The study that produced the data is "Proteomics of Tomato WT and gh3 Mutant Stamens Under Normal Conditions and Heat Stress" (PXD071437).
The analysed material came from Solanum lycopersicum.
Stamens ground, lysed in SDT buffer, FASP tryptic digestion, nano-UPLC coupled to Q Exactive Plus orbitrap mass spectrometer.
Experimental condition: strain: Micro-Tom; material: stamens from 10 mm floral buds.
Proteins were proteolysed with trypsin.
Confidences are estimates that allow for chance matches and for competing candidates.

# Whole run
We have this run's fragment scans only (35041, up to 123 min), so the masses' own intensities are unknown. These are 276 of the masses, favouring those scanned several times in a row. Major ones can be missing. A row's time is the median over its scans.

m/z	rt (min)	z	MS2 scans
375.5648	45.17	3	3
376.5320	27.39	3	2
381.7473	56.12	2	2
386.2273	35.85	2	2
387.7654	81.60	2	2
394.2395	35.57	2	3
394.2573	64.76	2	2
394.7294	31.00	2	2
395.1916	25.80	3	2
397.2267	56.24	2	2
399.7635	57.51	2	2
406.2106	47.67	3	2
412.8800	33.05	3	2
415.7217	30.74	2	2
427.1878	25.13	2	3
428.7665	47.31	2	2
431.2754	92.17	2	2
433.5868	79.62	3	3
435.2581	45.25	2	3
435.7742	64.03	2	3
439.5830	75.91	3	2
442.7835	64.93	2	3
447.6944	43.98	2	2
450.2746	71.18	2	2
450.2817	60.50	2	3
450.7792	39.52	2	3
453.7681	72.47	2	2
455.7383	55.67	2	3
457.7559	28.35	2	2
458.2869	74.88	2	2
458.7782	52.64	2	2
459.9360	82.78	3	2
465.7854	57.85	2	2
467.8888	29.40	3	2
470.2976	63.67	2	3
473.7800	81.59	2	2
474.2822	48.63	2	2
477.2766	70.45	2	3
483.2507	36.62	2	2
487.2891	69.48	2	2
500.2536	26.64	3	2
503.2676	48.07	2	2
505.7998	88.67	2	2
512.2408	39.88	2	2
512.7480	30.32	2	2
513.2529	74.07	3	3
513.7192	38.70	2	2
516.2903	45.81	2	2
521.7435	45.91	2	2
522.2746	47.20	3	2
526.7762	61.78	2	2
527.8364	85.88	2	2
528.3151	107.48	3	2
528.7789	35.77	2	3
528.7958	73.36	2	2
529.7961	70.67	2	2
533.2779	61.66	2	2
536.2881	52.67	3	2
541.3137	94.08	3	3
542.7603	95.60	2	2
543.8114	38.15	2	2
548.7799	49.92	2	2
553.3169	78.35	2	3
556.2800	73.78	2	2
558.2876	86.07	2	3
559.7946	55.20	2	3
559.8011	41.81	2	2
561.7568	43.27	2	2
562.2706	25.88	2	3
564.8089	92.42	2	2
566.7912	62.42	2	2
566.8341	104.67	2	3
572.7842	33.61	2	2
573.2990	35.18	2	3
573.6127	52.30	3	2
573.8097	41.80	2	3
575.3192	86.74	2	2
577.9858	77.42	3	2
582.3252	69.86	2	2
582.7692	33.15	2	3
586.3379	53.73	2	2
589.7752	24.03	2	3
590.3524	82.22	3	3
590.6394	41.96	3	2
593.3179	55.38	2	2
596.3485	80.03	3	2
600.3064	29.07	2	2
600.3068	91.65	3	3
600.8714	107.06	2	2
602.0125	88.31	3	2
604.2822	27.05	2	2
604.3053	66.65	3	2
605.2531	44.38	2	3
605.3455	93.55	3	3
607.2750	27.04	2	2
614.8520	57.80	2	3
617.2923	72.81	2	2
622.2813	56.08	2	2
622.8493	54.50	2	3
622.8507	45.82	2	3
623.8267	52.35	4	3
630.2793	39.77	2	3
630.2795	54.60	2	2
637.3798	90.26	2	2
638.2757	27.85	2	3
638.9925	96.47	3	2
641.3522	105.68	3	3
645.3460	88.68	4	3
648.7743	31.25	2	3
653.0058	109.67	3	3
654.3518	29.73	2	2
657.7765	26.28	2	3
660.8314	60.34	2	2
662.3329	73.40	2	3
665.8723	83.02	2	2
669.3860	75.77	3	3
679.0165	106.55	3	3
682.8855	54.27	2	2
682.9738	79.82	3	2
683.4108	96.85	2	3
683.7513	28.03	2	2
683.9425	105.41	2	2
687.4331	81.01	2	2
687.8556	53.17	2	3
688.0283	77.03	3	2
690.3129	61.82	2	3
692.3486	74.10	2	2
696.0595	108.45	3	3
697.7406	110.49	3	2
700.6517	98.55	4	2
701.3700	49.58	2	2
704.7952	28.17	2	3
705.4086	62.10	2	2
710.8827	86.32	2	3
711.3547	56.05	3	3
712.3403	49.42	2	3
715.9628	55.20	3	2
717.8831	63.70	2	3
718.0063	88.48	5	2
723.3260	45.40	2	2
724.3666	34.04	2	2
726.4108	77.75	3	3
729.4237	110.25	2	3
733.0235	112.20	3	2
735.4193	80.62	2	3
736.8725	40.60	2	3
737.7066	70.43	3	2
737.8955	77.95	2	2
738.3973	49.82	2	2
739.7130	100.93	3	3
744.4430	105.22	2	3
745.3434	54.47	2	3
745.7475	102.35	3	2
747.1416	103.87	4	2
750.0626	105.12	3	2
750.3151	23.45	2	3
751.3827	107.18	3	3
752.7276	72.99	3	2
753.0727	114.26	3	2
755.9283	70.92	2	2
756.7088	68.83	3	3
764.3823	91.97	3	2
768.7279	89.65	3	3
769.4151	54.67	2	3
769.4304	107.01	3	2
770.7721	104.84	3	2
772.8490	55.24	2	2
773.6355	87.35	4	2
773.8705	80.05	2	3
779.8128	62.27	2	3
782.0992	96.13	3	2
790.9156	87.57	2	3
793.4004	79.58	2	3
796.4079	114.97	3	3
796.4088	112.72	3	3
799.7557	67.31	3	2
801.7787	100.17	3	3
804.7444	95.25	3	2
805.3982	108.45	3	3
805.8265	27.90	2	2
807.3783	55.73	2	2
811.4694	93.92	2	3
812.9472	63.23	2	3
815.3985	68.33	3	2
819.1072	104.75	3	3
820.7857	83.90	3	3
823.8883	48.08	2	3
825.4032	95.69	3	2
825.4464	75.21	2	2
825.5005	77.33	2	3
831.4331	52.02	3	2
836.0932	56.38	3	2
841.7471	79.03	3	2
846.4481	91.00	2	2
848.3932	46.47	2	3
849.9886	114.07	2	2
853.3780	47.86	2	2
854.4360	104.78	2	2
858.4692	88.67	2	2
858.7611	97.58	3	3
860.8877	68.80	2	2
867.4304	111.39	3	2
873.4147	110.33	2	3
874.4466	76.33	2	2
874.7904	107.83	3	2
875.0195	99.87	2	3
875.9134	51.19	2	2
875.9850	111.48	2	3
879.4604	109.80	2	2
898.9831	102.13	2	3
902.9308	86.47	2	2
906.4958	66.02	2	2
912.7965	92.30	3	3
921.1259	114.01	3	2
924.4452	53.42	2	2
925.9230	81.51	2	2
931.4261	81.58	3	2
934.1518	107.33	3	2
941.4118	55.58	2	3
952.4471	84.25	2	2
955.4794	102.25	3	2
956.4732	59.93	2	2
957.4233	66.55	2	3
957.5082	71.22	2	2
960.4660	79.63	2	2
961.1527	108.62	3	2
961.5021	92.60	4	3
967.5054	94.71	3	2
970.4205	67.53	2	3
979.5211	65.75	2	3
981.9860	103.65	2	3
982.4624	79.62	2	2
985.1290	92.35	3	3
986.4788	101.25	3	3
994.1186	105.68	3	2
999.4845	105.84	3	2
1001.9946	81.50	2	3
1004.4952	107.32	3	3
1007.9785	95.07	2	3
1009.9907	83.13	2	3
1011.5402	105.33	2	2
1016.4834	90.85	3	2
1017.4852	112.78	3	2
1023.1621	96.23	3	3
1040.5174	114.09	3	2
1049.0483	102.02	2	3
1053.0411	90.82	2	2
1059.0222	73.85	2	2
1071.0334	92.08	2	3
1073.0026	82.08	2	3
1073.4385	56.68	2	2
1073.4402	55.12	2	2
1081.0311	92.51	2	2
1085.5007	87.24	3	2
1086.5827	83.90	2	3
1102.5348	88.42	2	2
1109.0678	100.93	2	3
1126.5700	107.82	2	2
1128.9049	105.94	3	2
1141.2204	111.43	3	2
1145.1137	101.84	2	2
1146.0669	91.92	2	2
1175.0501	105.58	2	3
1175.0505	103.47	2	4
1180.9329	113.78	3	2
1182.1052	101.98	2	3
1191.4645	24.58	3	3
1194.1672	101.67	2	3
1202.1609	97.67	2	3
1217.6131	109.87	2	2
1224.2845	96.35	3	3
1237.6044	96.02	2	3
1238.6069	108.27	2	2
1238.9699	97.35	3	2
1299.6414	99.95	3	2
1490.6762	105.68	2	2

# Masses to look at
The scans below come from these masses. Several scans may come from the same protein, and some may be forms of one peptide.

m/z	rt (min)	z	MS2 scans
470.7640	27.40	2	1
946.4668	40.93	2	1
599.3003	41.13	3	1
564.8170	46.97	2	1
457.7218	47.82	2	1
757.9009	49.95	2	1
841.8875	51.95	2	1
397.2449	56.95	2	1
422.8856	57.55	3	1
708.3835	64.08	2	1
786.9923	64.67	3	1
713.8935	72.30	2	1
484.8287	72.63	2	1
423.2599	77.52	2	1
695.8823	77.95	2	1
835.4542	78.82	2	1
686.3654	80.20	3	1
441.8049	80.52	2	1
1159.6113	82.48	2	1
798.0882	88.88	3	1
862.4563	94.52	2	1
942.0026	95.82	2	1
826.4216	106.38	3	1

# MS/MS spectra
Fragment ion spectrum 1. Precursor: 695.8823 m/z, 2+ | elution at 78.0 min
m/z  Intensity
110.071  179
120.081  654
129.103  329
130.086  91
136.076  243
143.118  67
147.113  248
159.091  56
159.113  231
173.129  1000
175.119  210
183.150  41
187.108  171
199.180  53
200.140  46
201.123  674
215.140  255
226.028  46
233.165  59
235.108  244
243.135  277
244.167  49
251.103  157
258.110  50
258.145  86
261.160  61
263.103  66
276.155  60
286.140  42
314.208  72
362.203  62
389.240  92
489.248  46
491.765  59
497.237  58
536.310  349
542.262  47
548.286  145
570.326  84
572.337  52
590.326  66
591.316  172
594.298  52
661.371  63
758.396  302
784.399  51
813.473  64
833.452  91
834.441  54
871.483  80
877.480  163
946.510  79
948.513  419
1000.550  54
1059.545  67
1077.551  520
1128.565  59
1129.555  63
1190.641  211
Marked peaks: imm F = 120.081, y1-H2O = 129.103, y1-NH3 = 130.086, y1 = 147.113, a2 = 173.129, b2 = 201.123, int(IE-CO) = 215.140, int(IF-CO) = 233.165, int(IE) = 243.135, y2-H2O = 258.145, int(IF) = 261.160, y2 = 276.155, b3 = 314.208, y3 = 389.240, int(NNIF) = 489.248, y4 = 536.310, y7 = 877.480, y8 = 948.513, y9-H2O = 1059.545, y9 = 1077.551, y10 = 1190.641
Rank 1: SLIEANNIFLEK
Match confidence: very high, 99%
Could also be: -
Protein: BRCT domain-containing protein (A0A3Q7GZN2)

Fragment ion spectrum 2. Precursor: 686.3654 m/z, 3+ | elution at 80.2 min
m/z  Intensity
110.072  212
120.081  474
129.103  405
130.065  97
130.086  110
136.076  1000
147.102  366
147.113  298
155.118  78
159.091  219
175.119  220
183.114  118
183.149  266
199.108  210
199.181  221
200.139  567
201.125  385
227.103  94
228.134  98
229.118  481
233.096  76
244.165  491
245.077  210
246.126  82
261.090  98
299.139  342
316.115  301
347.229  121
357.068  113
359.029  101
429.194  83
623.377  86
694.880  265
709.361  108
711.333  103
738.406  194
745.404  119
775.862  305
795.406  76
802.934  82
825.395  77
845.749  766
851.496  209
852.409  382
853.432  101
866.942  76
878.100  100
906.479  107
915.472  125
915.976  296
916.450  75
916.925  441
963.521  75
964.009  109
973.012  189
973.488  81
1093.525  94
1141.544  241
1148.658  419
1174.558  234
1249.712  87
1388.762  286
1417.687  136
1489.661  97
Marked peaks: imm H = 110.072, y1-H2O = 129.103, y1-NH3 = 130.086, imm Y = 136.076, y1 = 147.113, a2 = 201.125, b2 = 229.118, int(DEA) = 316.115, y3 = 347.229, b4 = 429.194, y5 = 623.377, y6 = 738.406, y7 = 851.496, y16-NH3++ = 906.479, y10 = 1148.658, y11 = 1249.712
Rank 1: IDEAIEHTPTVIDLYSIK
Match confidence: very high, 99%
Could also be: -
Protein: BRCT domain-containing protein (A0A3Q7GZN2)

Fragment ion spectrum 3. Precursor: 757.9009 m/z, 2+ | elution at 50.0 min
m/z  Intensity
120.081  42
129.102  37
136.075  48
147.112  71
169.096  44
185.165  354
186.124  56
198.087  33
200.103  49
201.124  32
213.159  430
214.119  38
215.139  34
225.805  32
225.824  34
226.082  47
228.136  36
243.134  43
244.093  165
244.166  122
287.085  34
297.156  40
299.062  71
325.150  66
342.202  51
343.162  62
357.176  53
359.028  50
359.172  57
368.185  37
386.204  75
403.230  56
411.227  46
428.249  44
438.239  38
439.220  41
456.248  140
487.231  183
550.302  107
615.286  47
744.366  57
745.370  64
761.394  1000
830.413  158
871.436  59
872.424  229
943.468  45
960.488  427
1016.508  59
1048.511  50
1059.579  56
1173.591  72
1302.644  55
Marked peaks: imm F = 120.081, y1-H2O = 129.102, y1 = 147.112, a2 = 185.165, int(NV-CO) = 186.124, int(AQ) = 200.103, b2 = 213.159, int(NV) = 214.119, int(LE-CO) = 215.139, int(EN-H2O) = 226.082, int(LE) = 243.134, int(EN) = 244.093, int(AQP) = 297.156, int(ENV-H2O) = 325.150, b3 = 342.202, int(ENV) = 343.162, int(LEN) = 357.176, int(PNF) = 359.172, y3-NH3 = 386.204, y3 = 403.230, a4 = 428.249, b4-H2O = 438.239, b4-NH3 = 439.220, b4 = 456.248, int(QPNF) = 487.231, y4 = 550.302, int(PNFQQ) = 615.286, y6-NH3 = 744.366, y6 = 761.394, y7-NH3 = 872.424, y8-NH3 = 943.468, y8 = 960.488, y10 = 1173.591, y11 = 1302.644
Rank 1: VLENVAQPNFQQK
Match confidence: very high, 99%
Could also be: -
Protein: SEC7 domain-containing protein (LOC101254941, A0A3Q7EKD0)

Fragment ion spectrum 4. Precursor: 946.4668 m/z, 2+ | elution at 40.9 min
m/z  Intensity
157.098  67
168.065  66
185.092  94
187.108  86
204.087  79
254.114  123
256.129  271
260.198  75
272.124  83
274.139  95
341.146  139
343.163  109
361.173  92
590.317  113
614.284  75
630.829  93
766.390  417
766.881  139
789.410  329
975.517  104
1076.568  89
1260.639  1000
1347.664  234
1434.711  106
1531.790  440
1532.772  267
Marked peaks: int(SP-CO) = 157.098, int(SP) = 185.092, int(SV) = 187.108, int(SPS-H2O) = 254.114, b3-H2O = 256.129, y2 = 260.198, int(SPS) = 272.124, b3 = 274.139, b4-H2O = 343.163, b4 = 361.173, y5 = 590.317, b7-H2O = 614.284, y12++ = 630.829, y15++ = 766.390, y7 = 789.410, y9 = 975.517, y10 = 1076.568, y12 = 1260.639, y13 = 1347.664, y14 = 1434.711, y15 = 1531.790
Rank 1: SSVSPSSPSTSVAQSQDLK
Match confidence: very high, 99%
Could also be: -
Protein: phosphoglucomutase (alpha-D-glucose-1,6-bisphosphate-dependent) (LOC101267287, A0A3Q7G242)

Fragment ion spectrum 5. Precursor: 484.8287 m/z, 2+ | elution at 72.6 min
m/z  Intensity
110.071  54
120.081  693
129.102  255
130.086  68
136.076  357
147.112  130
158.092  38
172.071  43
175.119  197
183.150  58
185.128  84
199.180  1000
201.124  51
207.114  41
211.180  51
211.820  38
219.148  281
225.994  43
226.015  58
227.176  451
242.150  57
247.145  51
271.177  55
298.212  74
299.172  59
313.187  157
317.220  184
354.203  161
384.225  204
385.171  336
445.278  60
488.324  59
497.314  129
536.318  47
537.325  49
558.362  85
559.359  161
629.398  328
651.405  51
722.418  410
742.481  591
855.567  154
Marked peaks: y1-H2O = 129.102, y1-NH3 = 130.086, y1 = 147.112, int(LA) = 185.128, a2 = 199.180, b2 = 227.176, int(LQ) = 242.150, int(LLA) = 298.212, int(QAV) = 299.172, int(ALQ) = 313.187, y3 = 317.220, int(ALQA) = 384.225, y4 = 445.278, y5 = 558.362, y6 = 629.398, y7 = 742.481, y8 = 855.567
Rank 1: ILLALQAVK
Match confidence: very high, 99%
Could also be: -
Protein: BRCT domain-containing protein (A0A3Q7GZN2)

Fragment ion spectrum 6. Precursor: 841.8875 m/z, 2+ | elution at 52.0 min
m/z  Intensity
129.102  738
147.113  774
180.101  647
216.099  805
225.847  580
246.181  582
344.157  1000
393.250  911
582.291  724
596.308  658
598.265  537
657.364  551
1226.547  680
Marked peaks: y1-H2O = 129.102, y1 = 147.113, b2 = 216.099, b3 = 344.157, y4 = 598.265, y10 = 1226.547
Rank 1: TNQLEDGDIVC[Carbamidomethyl]YQK
Match confidence: high, 90%
Could also be: -
Protein: ubiquitinyl hydrolase 1 (A0A3Q7J0R2)

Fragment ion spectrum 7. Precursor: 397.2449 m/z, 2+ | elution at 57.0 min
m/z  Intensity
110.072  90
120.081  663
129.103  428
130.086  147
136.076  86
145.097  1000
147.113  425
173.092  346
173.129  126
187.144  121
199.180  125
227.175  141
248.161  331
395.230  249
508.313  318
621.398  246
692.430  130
Marked peaks: imm F = 120.081, y1-H2O = 129.103, y1-NH3 = 130.086, a2 = 145.097, y1 = 147.113, b2 = 173.092, int(LL-CO) = 199.180, int(LL) = 227.175, y2 = 248.161, y3 = 395.230, y4 = 508.313, y5 = 621.398, y6 = 692.430
Rank 1: TALLFTK
Match confidence: very high, 99%
Could also be: -
Protein: BRCT domain-containing protein (A0A3Q7GZN2)

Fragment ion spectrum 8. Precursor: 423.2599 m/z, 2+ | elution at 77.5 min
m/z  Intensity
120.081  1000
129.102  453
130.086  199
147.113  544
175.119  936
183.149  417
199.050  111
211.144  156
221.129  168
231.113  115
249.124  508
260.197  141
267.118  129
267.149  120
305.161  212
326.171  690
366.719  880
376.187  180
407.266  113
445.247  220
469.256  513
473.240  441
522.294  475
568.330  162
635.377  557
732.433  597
Marked peaks: imm F = 120.081, y1-H2O = 129.102, y1-NH3 = 130.086, y1 = 147.113, a2 = 183.149, b2 = 211.144, y2 = 260.197, int(PLD) = 326.171, y6++ = 366.719, int(LDF) = 376.187, y3 = 407.266, int(PLDF) = 473.240, y4 = 522.294, y5 = 635.377, y6 = 732.433
Rank 1: IPLDFLK
Match confidence: very high, 99%
Could also be: -
Protein: BRCT domain-containing protein (A0A3Q7GZN2)

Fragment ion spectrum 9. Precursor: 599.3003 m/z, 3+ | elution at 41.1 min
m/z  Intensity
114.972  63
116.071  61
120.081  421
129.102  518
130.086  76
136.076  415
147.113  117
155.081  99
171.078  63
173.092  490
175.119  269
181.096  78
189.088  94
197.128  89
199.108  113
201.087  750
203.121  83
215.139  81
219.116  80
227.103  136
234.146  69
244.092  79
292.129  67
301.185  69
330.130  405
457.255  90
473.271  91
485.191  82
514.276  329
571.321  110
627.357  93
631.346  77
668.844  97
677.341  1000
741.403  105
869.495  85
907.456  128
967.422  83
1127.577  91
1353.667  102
Marked peaks: int(GP) = 155.081, a2 = 173.092, y1 = 175.119, int(PE-CO) = 199.108, b2 = 201.087, int(PE) = 227.103, b3 = 330.130, y4 = 457.255, int(PEEE) = 485.191, y5 = 514.276, y6 = 627.357, y12++ = 677.341, y7 = 741.403, y8 = 869.495, y10 = 1127.577, y12 = 1353.667
Rank 1: AEEIPEEEKNLGPNAR
Match confidence: very high, 99%
Could also be: -
Protein: ubiquitinyl hydrolase 1 (A0A3Q7J0R2)

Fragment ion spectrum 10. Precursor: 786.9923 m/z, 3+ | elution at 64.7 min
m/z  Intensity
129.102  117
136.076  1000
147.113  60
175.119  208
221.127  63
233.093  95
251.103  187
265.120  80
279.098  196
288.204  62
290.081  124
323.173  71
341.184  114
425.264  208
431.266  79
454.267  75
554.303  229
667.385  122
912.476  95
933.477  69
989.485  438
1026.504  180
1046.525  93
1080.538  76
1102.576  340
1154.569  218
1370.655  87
Marked peaks: imm Y = 136.076, y1 = 175.119, a2 = 251.103, b2 = 279.098, y2 = 288.204, int(EC[Carbamidomethyl]) = 290.081, y3 = 425.264, y4 = 554.303, y5 = 667.385, y7 = 912.476, y8 = 1026.504, y9-NH3 = 1080.538, y10 = 1154.569, y12 = 1370.655
Rank 1: YDYEEC[Carbamidomethyl]ESEGANNMIEHLR
Match confidence: very high, 99%
Could also be: -
Protein: phosphoglucomutase (alpha-D-glucose-1,6-bisphosphate-dependent) (LOC101267287, A0A3Q7G242)

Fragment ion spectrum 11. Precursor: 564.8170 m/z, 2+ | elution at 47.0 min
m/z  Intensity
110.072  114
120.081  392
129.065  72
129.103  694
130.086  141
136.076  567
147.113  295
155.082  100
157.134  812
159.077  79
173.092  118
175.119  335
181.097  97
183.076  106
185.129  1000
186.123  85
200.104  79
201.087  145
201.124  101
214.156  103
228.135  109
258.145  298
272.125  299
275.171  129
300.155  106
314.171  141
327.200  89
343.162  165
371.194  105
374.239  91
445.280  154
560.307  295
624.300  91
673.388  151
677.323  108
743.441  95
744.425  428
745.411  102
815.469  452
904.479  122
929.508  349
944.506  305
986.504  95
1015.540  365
Marked peaks: y1-H2O = 129.103, y1-NH3 = 130.086, y1 = 147.113, a2 = 157.134, int(AE-CO) = 173.092, int(AE-H2O) = 183.076, b2 = 185.129, int(AE) = 201.087, int(VQ) = 228.135, y2-NH3 = 258.145, int(AEA) = 272.125, y2 = 275.171, int(ALD) = 300.155, b3 = 314.171, int(AEAA) = 343.162, int(AALD) = 371.194, y3 = 374.239, y4 = 445.280, y5 = 560.307, y6 = 673.388, y7 = 744.425, y8 = 815.469, y9 = 944.506, y10 = 1015.540
Rank 1: IAEAALDAVQK
Match confidence: very high, 99%
Could also be: -
Protein: SEC7 domain-containing protein (LOC101254941, A0A3Q7EKD0)

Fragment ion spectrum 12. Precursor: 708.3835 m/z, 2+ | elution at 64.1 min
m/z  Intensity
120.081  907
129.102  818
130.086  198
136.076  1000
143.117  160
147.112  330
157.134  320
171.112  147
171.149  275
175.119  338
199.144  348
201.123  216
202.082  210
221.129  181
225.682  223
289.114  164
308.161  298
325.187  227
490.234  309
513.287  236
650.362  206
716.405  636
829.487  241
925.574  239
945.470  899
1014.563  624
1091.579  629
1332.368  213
Marked peaks: y1 = 175.119, b2 = 202.082, b3 = 289.114, y4 = 490.234, y6 = 716.405, y7 = 829.487, y9 = 1014.563
Rank 1: SNSLGQIILSNNR
Match confidence: very high, 99%
Could also be: -
Protein: non-specific serine/threonine protein kinase (SlpCLV1, F8WS84)

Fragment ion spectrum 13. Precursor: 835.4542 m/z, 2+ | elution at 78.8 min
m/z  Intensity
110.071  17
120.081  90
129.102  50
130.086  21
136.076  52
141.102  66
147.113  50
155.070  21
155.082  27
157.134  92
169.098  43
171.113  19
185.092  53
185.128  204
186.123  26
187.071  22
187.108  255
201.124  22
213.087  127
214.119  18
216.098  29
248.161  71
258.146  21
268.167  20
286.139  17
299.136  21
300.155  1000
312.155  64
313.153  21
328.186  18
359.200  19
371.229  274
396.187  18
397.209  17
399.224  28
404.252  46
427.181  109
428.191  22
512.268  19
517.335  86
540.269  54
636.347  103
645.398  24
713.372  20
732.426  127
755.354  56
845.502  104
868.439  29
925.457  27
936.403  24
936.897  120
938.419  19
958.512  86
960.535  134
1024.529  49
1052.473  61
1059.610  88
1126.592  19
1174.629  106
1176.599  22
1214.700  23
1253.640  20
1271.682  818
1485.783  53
Marked peaks: y1-H2O = 129.102, y1-NH3 = 130.086, y1 = 147.113, a2 = 157.134, int(LG) = 171.113, int(PD-CO) = 185.092, b2 = 185.128, int(AD) = 187.071, int(LS) = 201.124, int(PD) = 213.087, int(SQ) = 216.098, y2 = 248.161, int(GVT) = 258.146, int(ADV) = 286.139, b3 = 300.155, int(DVP) = 312.155, int(VDL) = 328.186, a4 = 371.229, b4 = 399.224, y4 = 404.252, int(DVPD) = 427.181, y5 = 517.335, int(PDVDL) = 540.269, y12++ = 636.347, y6 = 645.398, y7 = 732.426, y8 = 845.502, y9 = 960.535, y10 = 1059.610, y11 = 1174.629, y12 = 1271.682, y14 = 1485.783
Rank 1: IADVPDVDLSQLGVTK
Match confidence: very high, 99%
Could also be: -
Protein: phosphoglucomutase (alpha-D-glucose-1,6-bisphosphate-dependent) (LOC101267287, A0A3Q7G242)

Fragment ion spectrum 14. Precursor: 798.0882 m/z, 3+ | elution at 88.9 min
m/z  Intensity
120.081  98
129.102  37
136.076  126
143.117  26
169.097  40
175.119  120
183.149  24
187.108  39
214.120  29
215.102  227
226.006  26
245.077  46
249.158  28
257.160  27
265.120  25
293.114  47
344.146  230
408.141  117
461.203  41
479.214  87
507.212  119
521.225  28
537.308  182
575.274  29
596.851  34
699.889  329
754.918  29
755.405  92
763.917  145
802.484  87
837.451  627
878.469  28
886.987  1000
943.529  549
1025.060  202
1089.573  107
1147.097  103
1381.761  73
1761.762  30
Marked peaks: imm F = 120.081, imm Y = 136.076, y1 = 175.119, a2 = 187.108, b2 = 215.102, int(DE) = 245.077, y2-NH3 = 257.160, int(EY-CO) = 265.120, int(EY) = 293.114, b3 = 344.146, int(DEY) = 408.141, a4 = 479.214, b4 = 507.212, int(DEYI) = 521.225, y9++ = 537.308, y12++ = 699.889, y13-H2O++ = 754.918, y13-NH3++ = 755.405, y13++ = 763.917, y7 = 802.484, y14++ = 837.451, y15-NH3++ = 878.469, y15++ = 886.987, y16++ = 943.529, y17++ = 1025.060, y18++ = 1089.573, y19++ = 1147.097
Rank 1: VDEYIVFQPLDRDQISSIVR
Match confidence: very high, 99%
Could also be: -
Protein: Clp R domain-containing protein (A0A3Q7F952)

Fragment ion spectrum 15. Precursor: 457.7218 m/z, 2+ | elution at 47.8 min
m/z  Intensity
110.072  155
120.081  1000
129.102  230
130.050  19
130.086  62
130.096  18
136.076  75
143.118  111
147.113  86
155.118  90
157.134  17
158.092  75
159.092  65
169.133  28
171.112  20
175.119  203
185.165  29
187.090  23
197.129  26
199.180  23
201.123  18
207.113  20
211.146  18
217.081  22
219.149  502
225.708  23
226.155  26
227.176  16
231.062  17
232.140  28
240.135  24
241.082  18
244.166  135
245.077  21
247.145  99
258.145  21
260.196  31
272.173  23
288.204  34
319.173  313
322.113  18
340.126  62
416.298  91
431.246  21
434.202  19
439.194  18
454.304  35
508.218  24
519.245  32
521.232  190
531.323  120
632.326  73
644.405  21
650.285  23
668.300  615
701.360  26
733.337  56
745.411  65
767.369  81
Marked peaks: imm F = 120.081, y1-NH3 = 158.092, y1 = 175.119, a2 = 219.149, b2 = 247.145, y3 = 319.173, y4 = 434.202, y5 = 521.232, y6-H2O = 650.285, y6 = 668.300, y7 = 767.369
Rank 1: FVFSDGSR
Match confidence: very high, 99%
Could also be: -
Protein: phosphoglucomutase (alpha-D-glucose-1,6-bisphosphate-dependent) (LOC101267287, A0A3Q7G242)

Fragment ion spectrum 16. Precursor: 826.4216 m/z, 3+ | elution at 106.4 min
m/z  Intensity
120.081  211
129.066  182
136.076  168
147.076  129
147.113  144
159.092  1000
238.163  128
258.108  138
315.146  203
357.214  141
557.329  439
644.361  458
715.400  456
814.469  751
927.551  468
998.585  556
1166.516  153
Marked peaks: imm F = 120.081, y1 = 147.113, imm W = 159.092, int(WQ) = 315.146, y5 = 557.329, y6 = 644.361, y7 = 715.400, y8 = 814.469, y9 = 927.551, y10 = 998.585
Rank 1: ITQQDFTEMAWQAIVASPEIAK
Match confidence: high, 90%
Could also be: -
Protein: Clp R domain-containing protein (A0A3Q7F952)

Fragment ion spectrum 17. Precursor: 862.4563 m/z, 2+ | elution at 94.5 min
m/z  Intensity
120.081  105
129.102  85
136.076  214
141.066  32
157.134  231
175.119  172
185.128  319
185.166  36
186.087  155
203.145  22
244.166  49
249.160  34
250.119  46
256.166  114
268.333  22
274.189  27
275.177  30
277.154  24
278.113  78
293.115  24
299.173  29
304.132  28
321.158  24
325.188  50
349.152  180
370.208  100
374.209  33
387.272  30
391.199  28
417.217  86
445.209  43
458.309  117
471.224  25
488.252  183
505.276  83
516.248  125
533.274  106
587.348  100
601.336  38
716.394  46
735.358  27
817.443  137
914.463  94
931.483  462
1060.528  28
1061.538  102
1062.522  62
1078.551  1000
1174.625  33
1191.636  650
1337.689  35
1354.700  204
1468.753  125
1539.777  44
Marked peaks: imm F = 120.081, imm Y = 136.076, a2 = 157.134, y1 = 175.119, b2 = 185.128, int(AN) = 186.087, int(YL-CO) = 249.160, int(NY-CO) = 250.119, b3 = 256.166, y2 = 274.189, int(YL) = 277.154, int(NY) = 278.113, int(LAN) = 299.173, int(ANY) = 349.152, b4 = 370.208, y3 = 387.272, int(NYL) = 391.199, y4 = 458.309, a5 = 505.276, b5-NH3 = 516.248, b5 = 533.274, y5 = 587.348, y6 = 716.394, y7 = 817.443, y8-NH3 = 914.463, y8 = 931.483, y9 = 1078.551, y10 = 1191.636, y11 = 1354.700, y12 = 1468.753, y13 = 1539.777
Rank 1: ALANYLFNTEEALVR
Match confidence: very high, 99%
Could also be: -
Protein: Clp R domain-containing protein (A0A3Q7F952)

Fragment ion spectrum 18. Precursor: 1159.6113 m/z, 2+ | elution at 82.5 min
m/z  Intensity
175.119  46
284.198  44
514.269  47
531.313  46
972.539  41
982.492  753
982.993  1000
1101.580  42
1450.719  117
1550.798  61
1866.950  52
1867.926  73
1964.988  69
Marked peaks: y1 = 175.119, b3 = 284.198, int(PPGYV) = 514.269, y9 = 972.539, y18++ = 982.492, y18++ isotope = 982.993, y10 = 1101.580, y13 = 1450.719, y17 = 1866.950
Rank 1: LIGAPPGYVGYEEGGQLTEIVR
Match confidence: high, 90%
Could also be: -
Protein: Clp R domain-containing protein (A0A3Q7F952)

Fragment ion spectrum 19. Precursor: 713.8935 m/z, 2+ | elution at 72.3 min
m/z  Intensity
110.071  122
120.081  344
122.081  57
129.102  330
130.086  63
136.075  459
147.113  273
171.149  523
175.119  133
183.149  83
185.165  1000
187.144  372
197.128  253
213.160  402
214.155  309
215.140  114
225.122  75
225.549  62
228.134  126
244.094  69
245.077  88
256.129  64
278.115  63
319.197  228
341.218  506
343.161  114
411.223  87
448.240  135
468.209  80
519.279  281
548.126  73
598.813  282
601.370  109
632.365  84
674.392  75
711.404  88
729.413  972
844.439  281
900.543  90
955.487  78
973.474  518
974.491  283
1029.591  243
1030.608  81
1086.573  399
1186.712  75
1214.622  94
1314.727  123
Marked peaks: y1-H2O = 129.102, y1-NH3 = 130.086, y1 = 147.113, a2 = 185.165, b2 = 213.160, int(VQ) = 228.134, int(ED) = 245.077, y3 = 319.197, b3 = 341.218, int(PLAE) = 411.223, y4 = 448.240, y5 = 519.279, y11-H2O++ = 598.813, y6 = 632.365, y7-H2O = 711.404, y7 = 729.413, y8 = 844.439, y9 = 973.474, y10 = 1086.573, y11 = 1214.622
Rank 1: LVQIEDPLAEATK
Match confidence: very high, 99%
Could also be: -
Protein: BRCT domain-containing protein (A0A3Q7GZN2)

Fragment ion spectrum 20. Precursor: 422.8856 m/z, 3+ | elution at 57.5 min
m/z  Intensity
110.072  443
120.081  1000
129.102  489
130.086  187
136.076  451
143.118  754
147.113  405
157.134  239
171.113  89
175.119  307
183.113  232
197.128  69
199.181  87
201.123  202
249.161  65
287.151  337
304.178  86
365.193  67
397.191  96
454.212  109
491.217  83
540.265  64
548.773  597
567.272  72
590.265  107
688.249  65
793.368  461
Marked peaks: imm F = 120.081, a2 = 143.118, b2 = 171.113, y1 = 175.119, int(FR) = 304.178, y6++ = 397.191, y8-NH3++ = 540.265, y8++ = 548.773, y4 = 567.272, y6 = 793.368
Rank 1: AVFRPEFMNR
Match confidence: high, 90%
Could also be: -
Protein: Clp R domain-containing protein (A0A3Q7F952)

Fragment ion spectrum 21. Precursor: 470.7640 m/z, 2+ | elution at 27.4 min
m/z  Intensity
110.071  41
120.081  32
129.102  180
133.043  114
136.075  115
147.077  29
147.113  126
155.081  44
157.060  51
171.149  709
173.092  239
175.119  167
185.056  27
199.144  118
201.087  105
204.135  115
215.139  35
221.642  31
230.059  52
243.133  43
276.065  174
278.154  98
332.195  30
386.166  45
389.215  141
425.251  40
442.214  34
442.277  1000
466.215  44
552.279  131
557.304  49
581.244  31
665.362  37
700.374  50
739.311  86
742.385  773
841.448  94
Marked peaks: a2 = 171.149, y1 = 175.119, b2 = 199.144, y4++ = 221.642, y4-NH3 = 425.251, y4 = 442.277, y5 = 557.304, y7 = 742.385, y8 = 841.448
Rank 1: VVGQDPAVR
Match confidence: very high, 99%
Could also be: -
Protein: Clp R domain-containing protein (A0A3Q7F952)
Likely co-fragmented peptide: C[Carbamidomethyl]DLYGQGK/2 at m/z 470.71, with y1 = 147.113, y2 = 204.135, b2 = 276.065, y3 = 332.195, y4 = 389.215, y5 = 552.279, y6 = 665.362

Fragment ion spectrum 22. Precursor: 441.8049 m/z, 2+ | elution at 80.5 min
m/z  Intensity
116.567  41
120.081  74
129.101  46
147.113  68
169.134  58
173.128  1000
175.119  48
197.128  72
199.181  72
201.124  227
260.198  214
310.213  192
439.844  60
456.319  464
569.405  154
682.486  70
Marked peaks: y1-H2O = 129.101, y1 = 147.113, int(PV-CO) = 169.134, a2 = 173.128, int(PV) = 197.128, b2 = 201.124, y2 = 260.198, int(LPV) = 310.213, y4 = 456.319, y5 = 569.405, y6 = 682.486
Rank 1: SLILPVLK
Match confidence: high, 95%
Could also be: -
Protein: SEC7 domain-containing protein (LOC101254941, A0A3Q7EKD0)

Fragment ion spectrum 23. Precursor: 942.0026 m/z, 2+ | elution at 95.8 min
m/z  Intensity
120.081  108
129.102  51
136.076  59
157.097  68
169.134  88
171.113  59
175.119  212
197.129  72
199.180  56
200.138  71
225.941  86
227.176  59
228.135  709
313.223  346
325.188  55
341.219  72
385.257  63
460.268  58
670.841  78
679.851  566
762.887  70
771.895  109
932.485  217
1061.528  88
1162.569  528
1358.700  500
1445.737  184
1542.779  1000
Marked peaks: int(PV-CO) = 169.134, b2 = 171.113, y1 = 175.119, int(PV) = 197.129, a3 = 200.138, b3 = 228.135, a4 = 313.223, int(GGLP) = 325.188, b4 = 341.219, y3 = 460.268, y11-H2O++ = 670.841, y11++ = 679.851, y13-H2O++ = 762.887, y13++ = 771.895, y7 = 932.485, y8 = 1061.528, y9 = 1162.569, y11 = 1358.700, y12 = 1445.737, y13 = 1542.779
Rank 1: IGGLPSPVTETEELVWR
Match confidence: very high, 99%
Could also be: -
Protein: BRCT domain-containing protein (A0A3Q7GZN2)

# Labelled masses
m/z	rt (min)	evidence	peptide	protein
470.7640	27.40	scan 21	VVGQDPAVR	Clp R domain-containing protein (A0A3Q7F952)
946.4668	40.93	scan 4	SSVSPSSPSTSVAQSQDLK	phosphoglucomutase (alpha-D-glucose-1,6-bisphosphate-dependent) (A0A3Q7G242)
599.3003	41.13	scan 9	AEEIPEEEKNLGPNAR	ubiquitinyl hydrolase 1 (A0A3Q7J0R2)
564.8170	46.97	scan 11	IAEAALDAVQK	SEC7 domain-containing protein (A0A3Q7EKD0)
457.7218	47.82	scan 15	FVFSDGSR	phosphoglucomutase (alpha-D-glucose-1,6-bisphosphate-dependent) (A0A3Q7G242)
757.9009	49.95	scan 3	VLENVAQPNFQQK	SEC7 domain-containing protein (A0A3Q7EKD0)
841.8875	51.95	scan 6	TNQLEDGDIVC[Carbamidomethyl]YQK	ubiquitinyl hydrolase 1 (A0A3Q7J0R2)
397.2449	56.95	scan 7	TALLFTK	BRCT domain-containing protein (A0A3Q7GZN2)
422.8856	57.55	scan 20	AVFRPEFMNR	Clp R domain-containing protein (A0A3Q7F952)
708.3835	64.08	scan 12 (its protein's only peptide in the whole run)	SNSLGQIILSNNR	SlpCLV1 (rests on one peptide)
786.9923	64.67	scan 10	YDYEEC[Carbamidomethyl]ESEGANNMIEHLR	phosphoglucomutase (alpha-D-glucose-1,6-bisphosphate-dependent) (A0A3Q7G242)
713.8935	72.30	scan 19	LVQIEDPLAEATK	BRCT domain-containing protein (A0A3Q7GZN2)
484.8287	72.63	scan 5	ILLALQAVK	BRCT domain-containing protein (A0A3Q7GZN2)
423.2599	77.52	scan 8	IPLDFLK	BRCT domain-containing protein (A0A3Q7GZN2)
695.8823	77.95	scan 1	SLIEANNIFLEK	BRCT domain-containing protein (A0A3Q7GZN2)
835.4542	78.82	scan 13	IADVPDVDLSQLGVTK	phosphoglucomutase (alpha-D-glucose-1,6-bisphosphate-dependent) (A0A3Q7G242)
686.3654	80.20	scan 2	IDEAIEHTPTVIDLYSIK	BRCT domain-containing protein (A0A3Q7GZN2)
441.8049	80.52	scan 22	SLILPVLK	SEC7 domain-containing protein (A0A3Q7EKD0)
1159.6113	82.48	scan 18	LIGAPPGYVGYEEGGQLTEIVR	Clp R domain-containing protein (A0A3Q7F952)
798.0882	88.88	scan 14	VDEYIVFQPLDRDQISSIVR	Clp R domain-containing protein (A0A3Q7F952)
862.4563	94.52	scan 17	ALANYLFNTEEALVR	Clp R domain-containing protein (A0A3Q7F952)
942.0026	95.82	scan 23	IGGLPSPVTETEELVWR	BRCT domain-containing protein (A0A3Q7GZN2)
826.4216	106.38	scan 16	ITQQDFTEMAWQAIVASPEIAK	Clp R domain-containing protein (A0A3Q7F952)

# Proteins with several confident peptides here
- Scans 1, 2, 5, 7, 8, 19 and 23: 7 peptides of BRCT domain-containing protein (A0A3Q7GZN2). These scans cover residues 758-764, 857-874, 924-930, 1100-1112, 1141-1149, 1172-1188 and 1204-1215 of its 1391 residues.
- Scans 3, 11 and 22: 3 peptides of SEC7 domain-containing protein (LOC101254941, A0A3Q7EKD0). These scans cover residues 96-106, 454-466 and 1005-1012 of its 1778 residues.
- Scans 4, 10, 13 and 15: 4 peptides of phosphoglucomutase (alpha-D-glucose-1,6-bisphosphate-dependent) (LOC101267287, A0A3Q7G242). These scans cover residues 59-77, 232-247, 503-521 and 562-569 of its 632 residues.
- Scans 6 and 9: 2 peptides of ubiquitinyl hydrolase 1 (A0A3Q7J0R2). These scans cover residues 758-771 and 975-990 of its 1548 residues.
- Scans 14, 16, 17, 18, 20 and 21: 6 peptides of Clp R domain-containing protein (A0A3Q7F952). These scans cover residues 84-105, 668-676, 715-729, 744-765 and 852-881 of its 991 residues.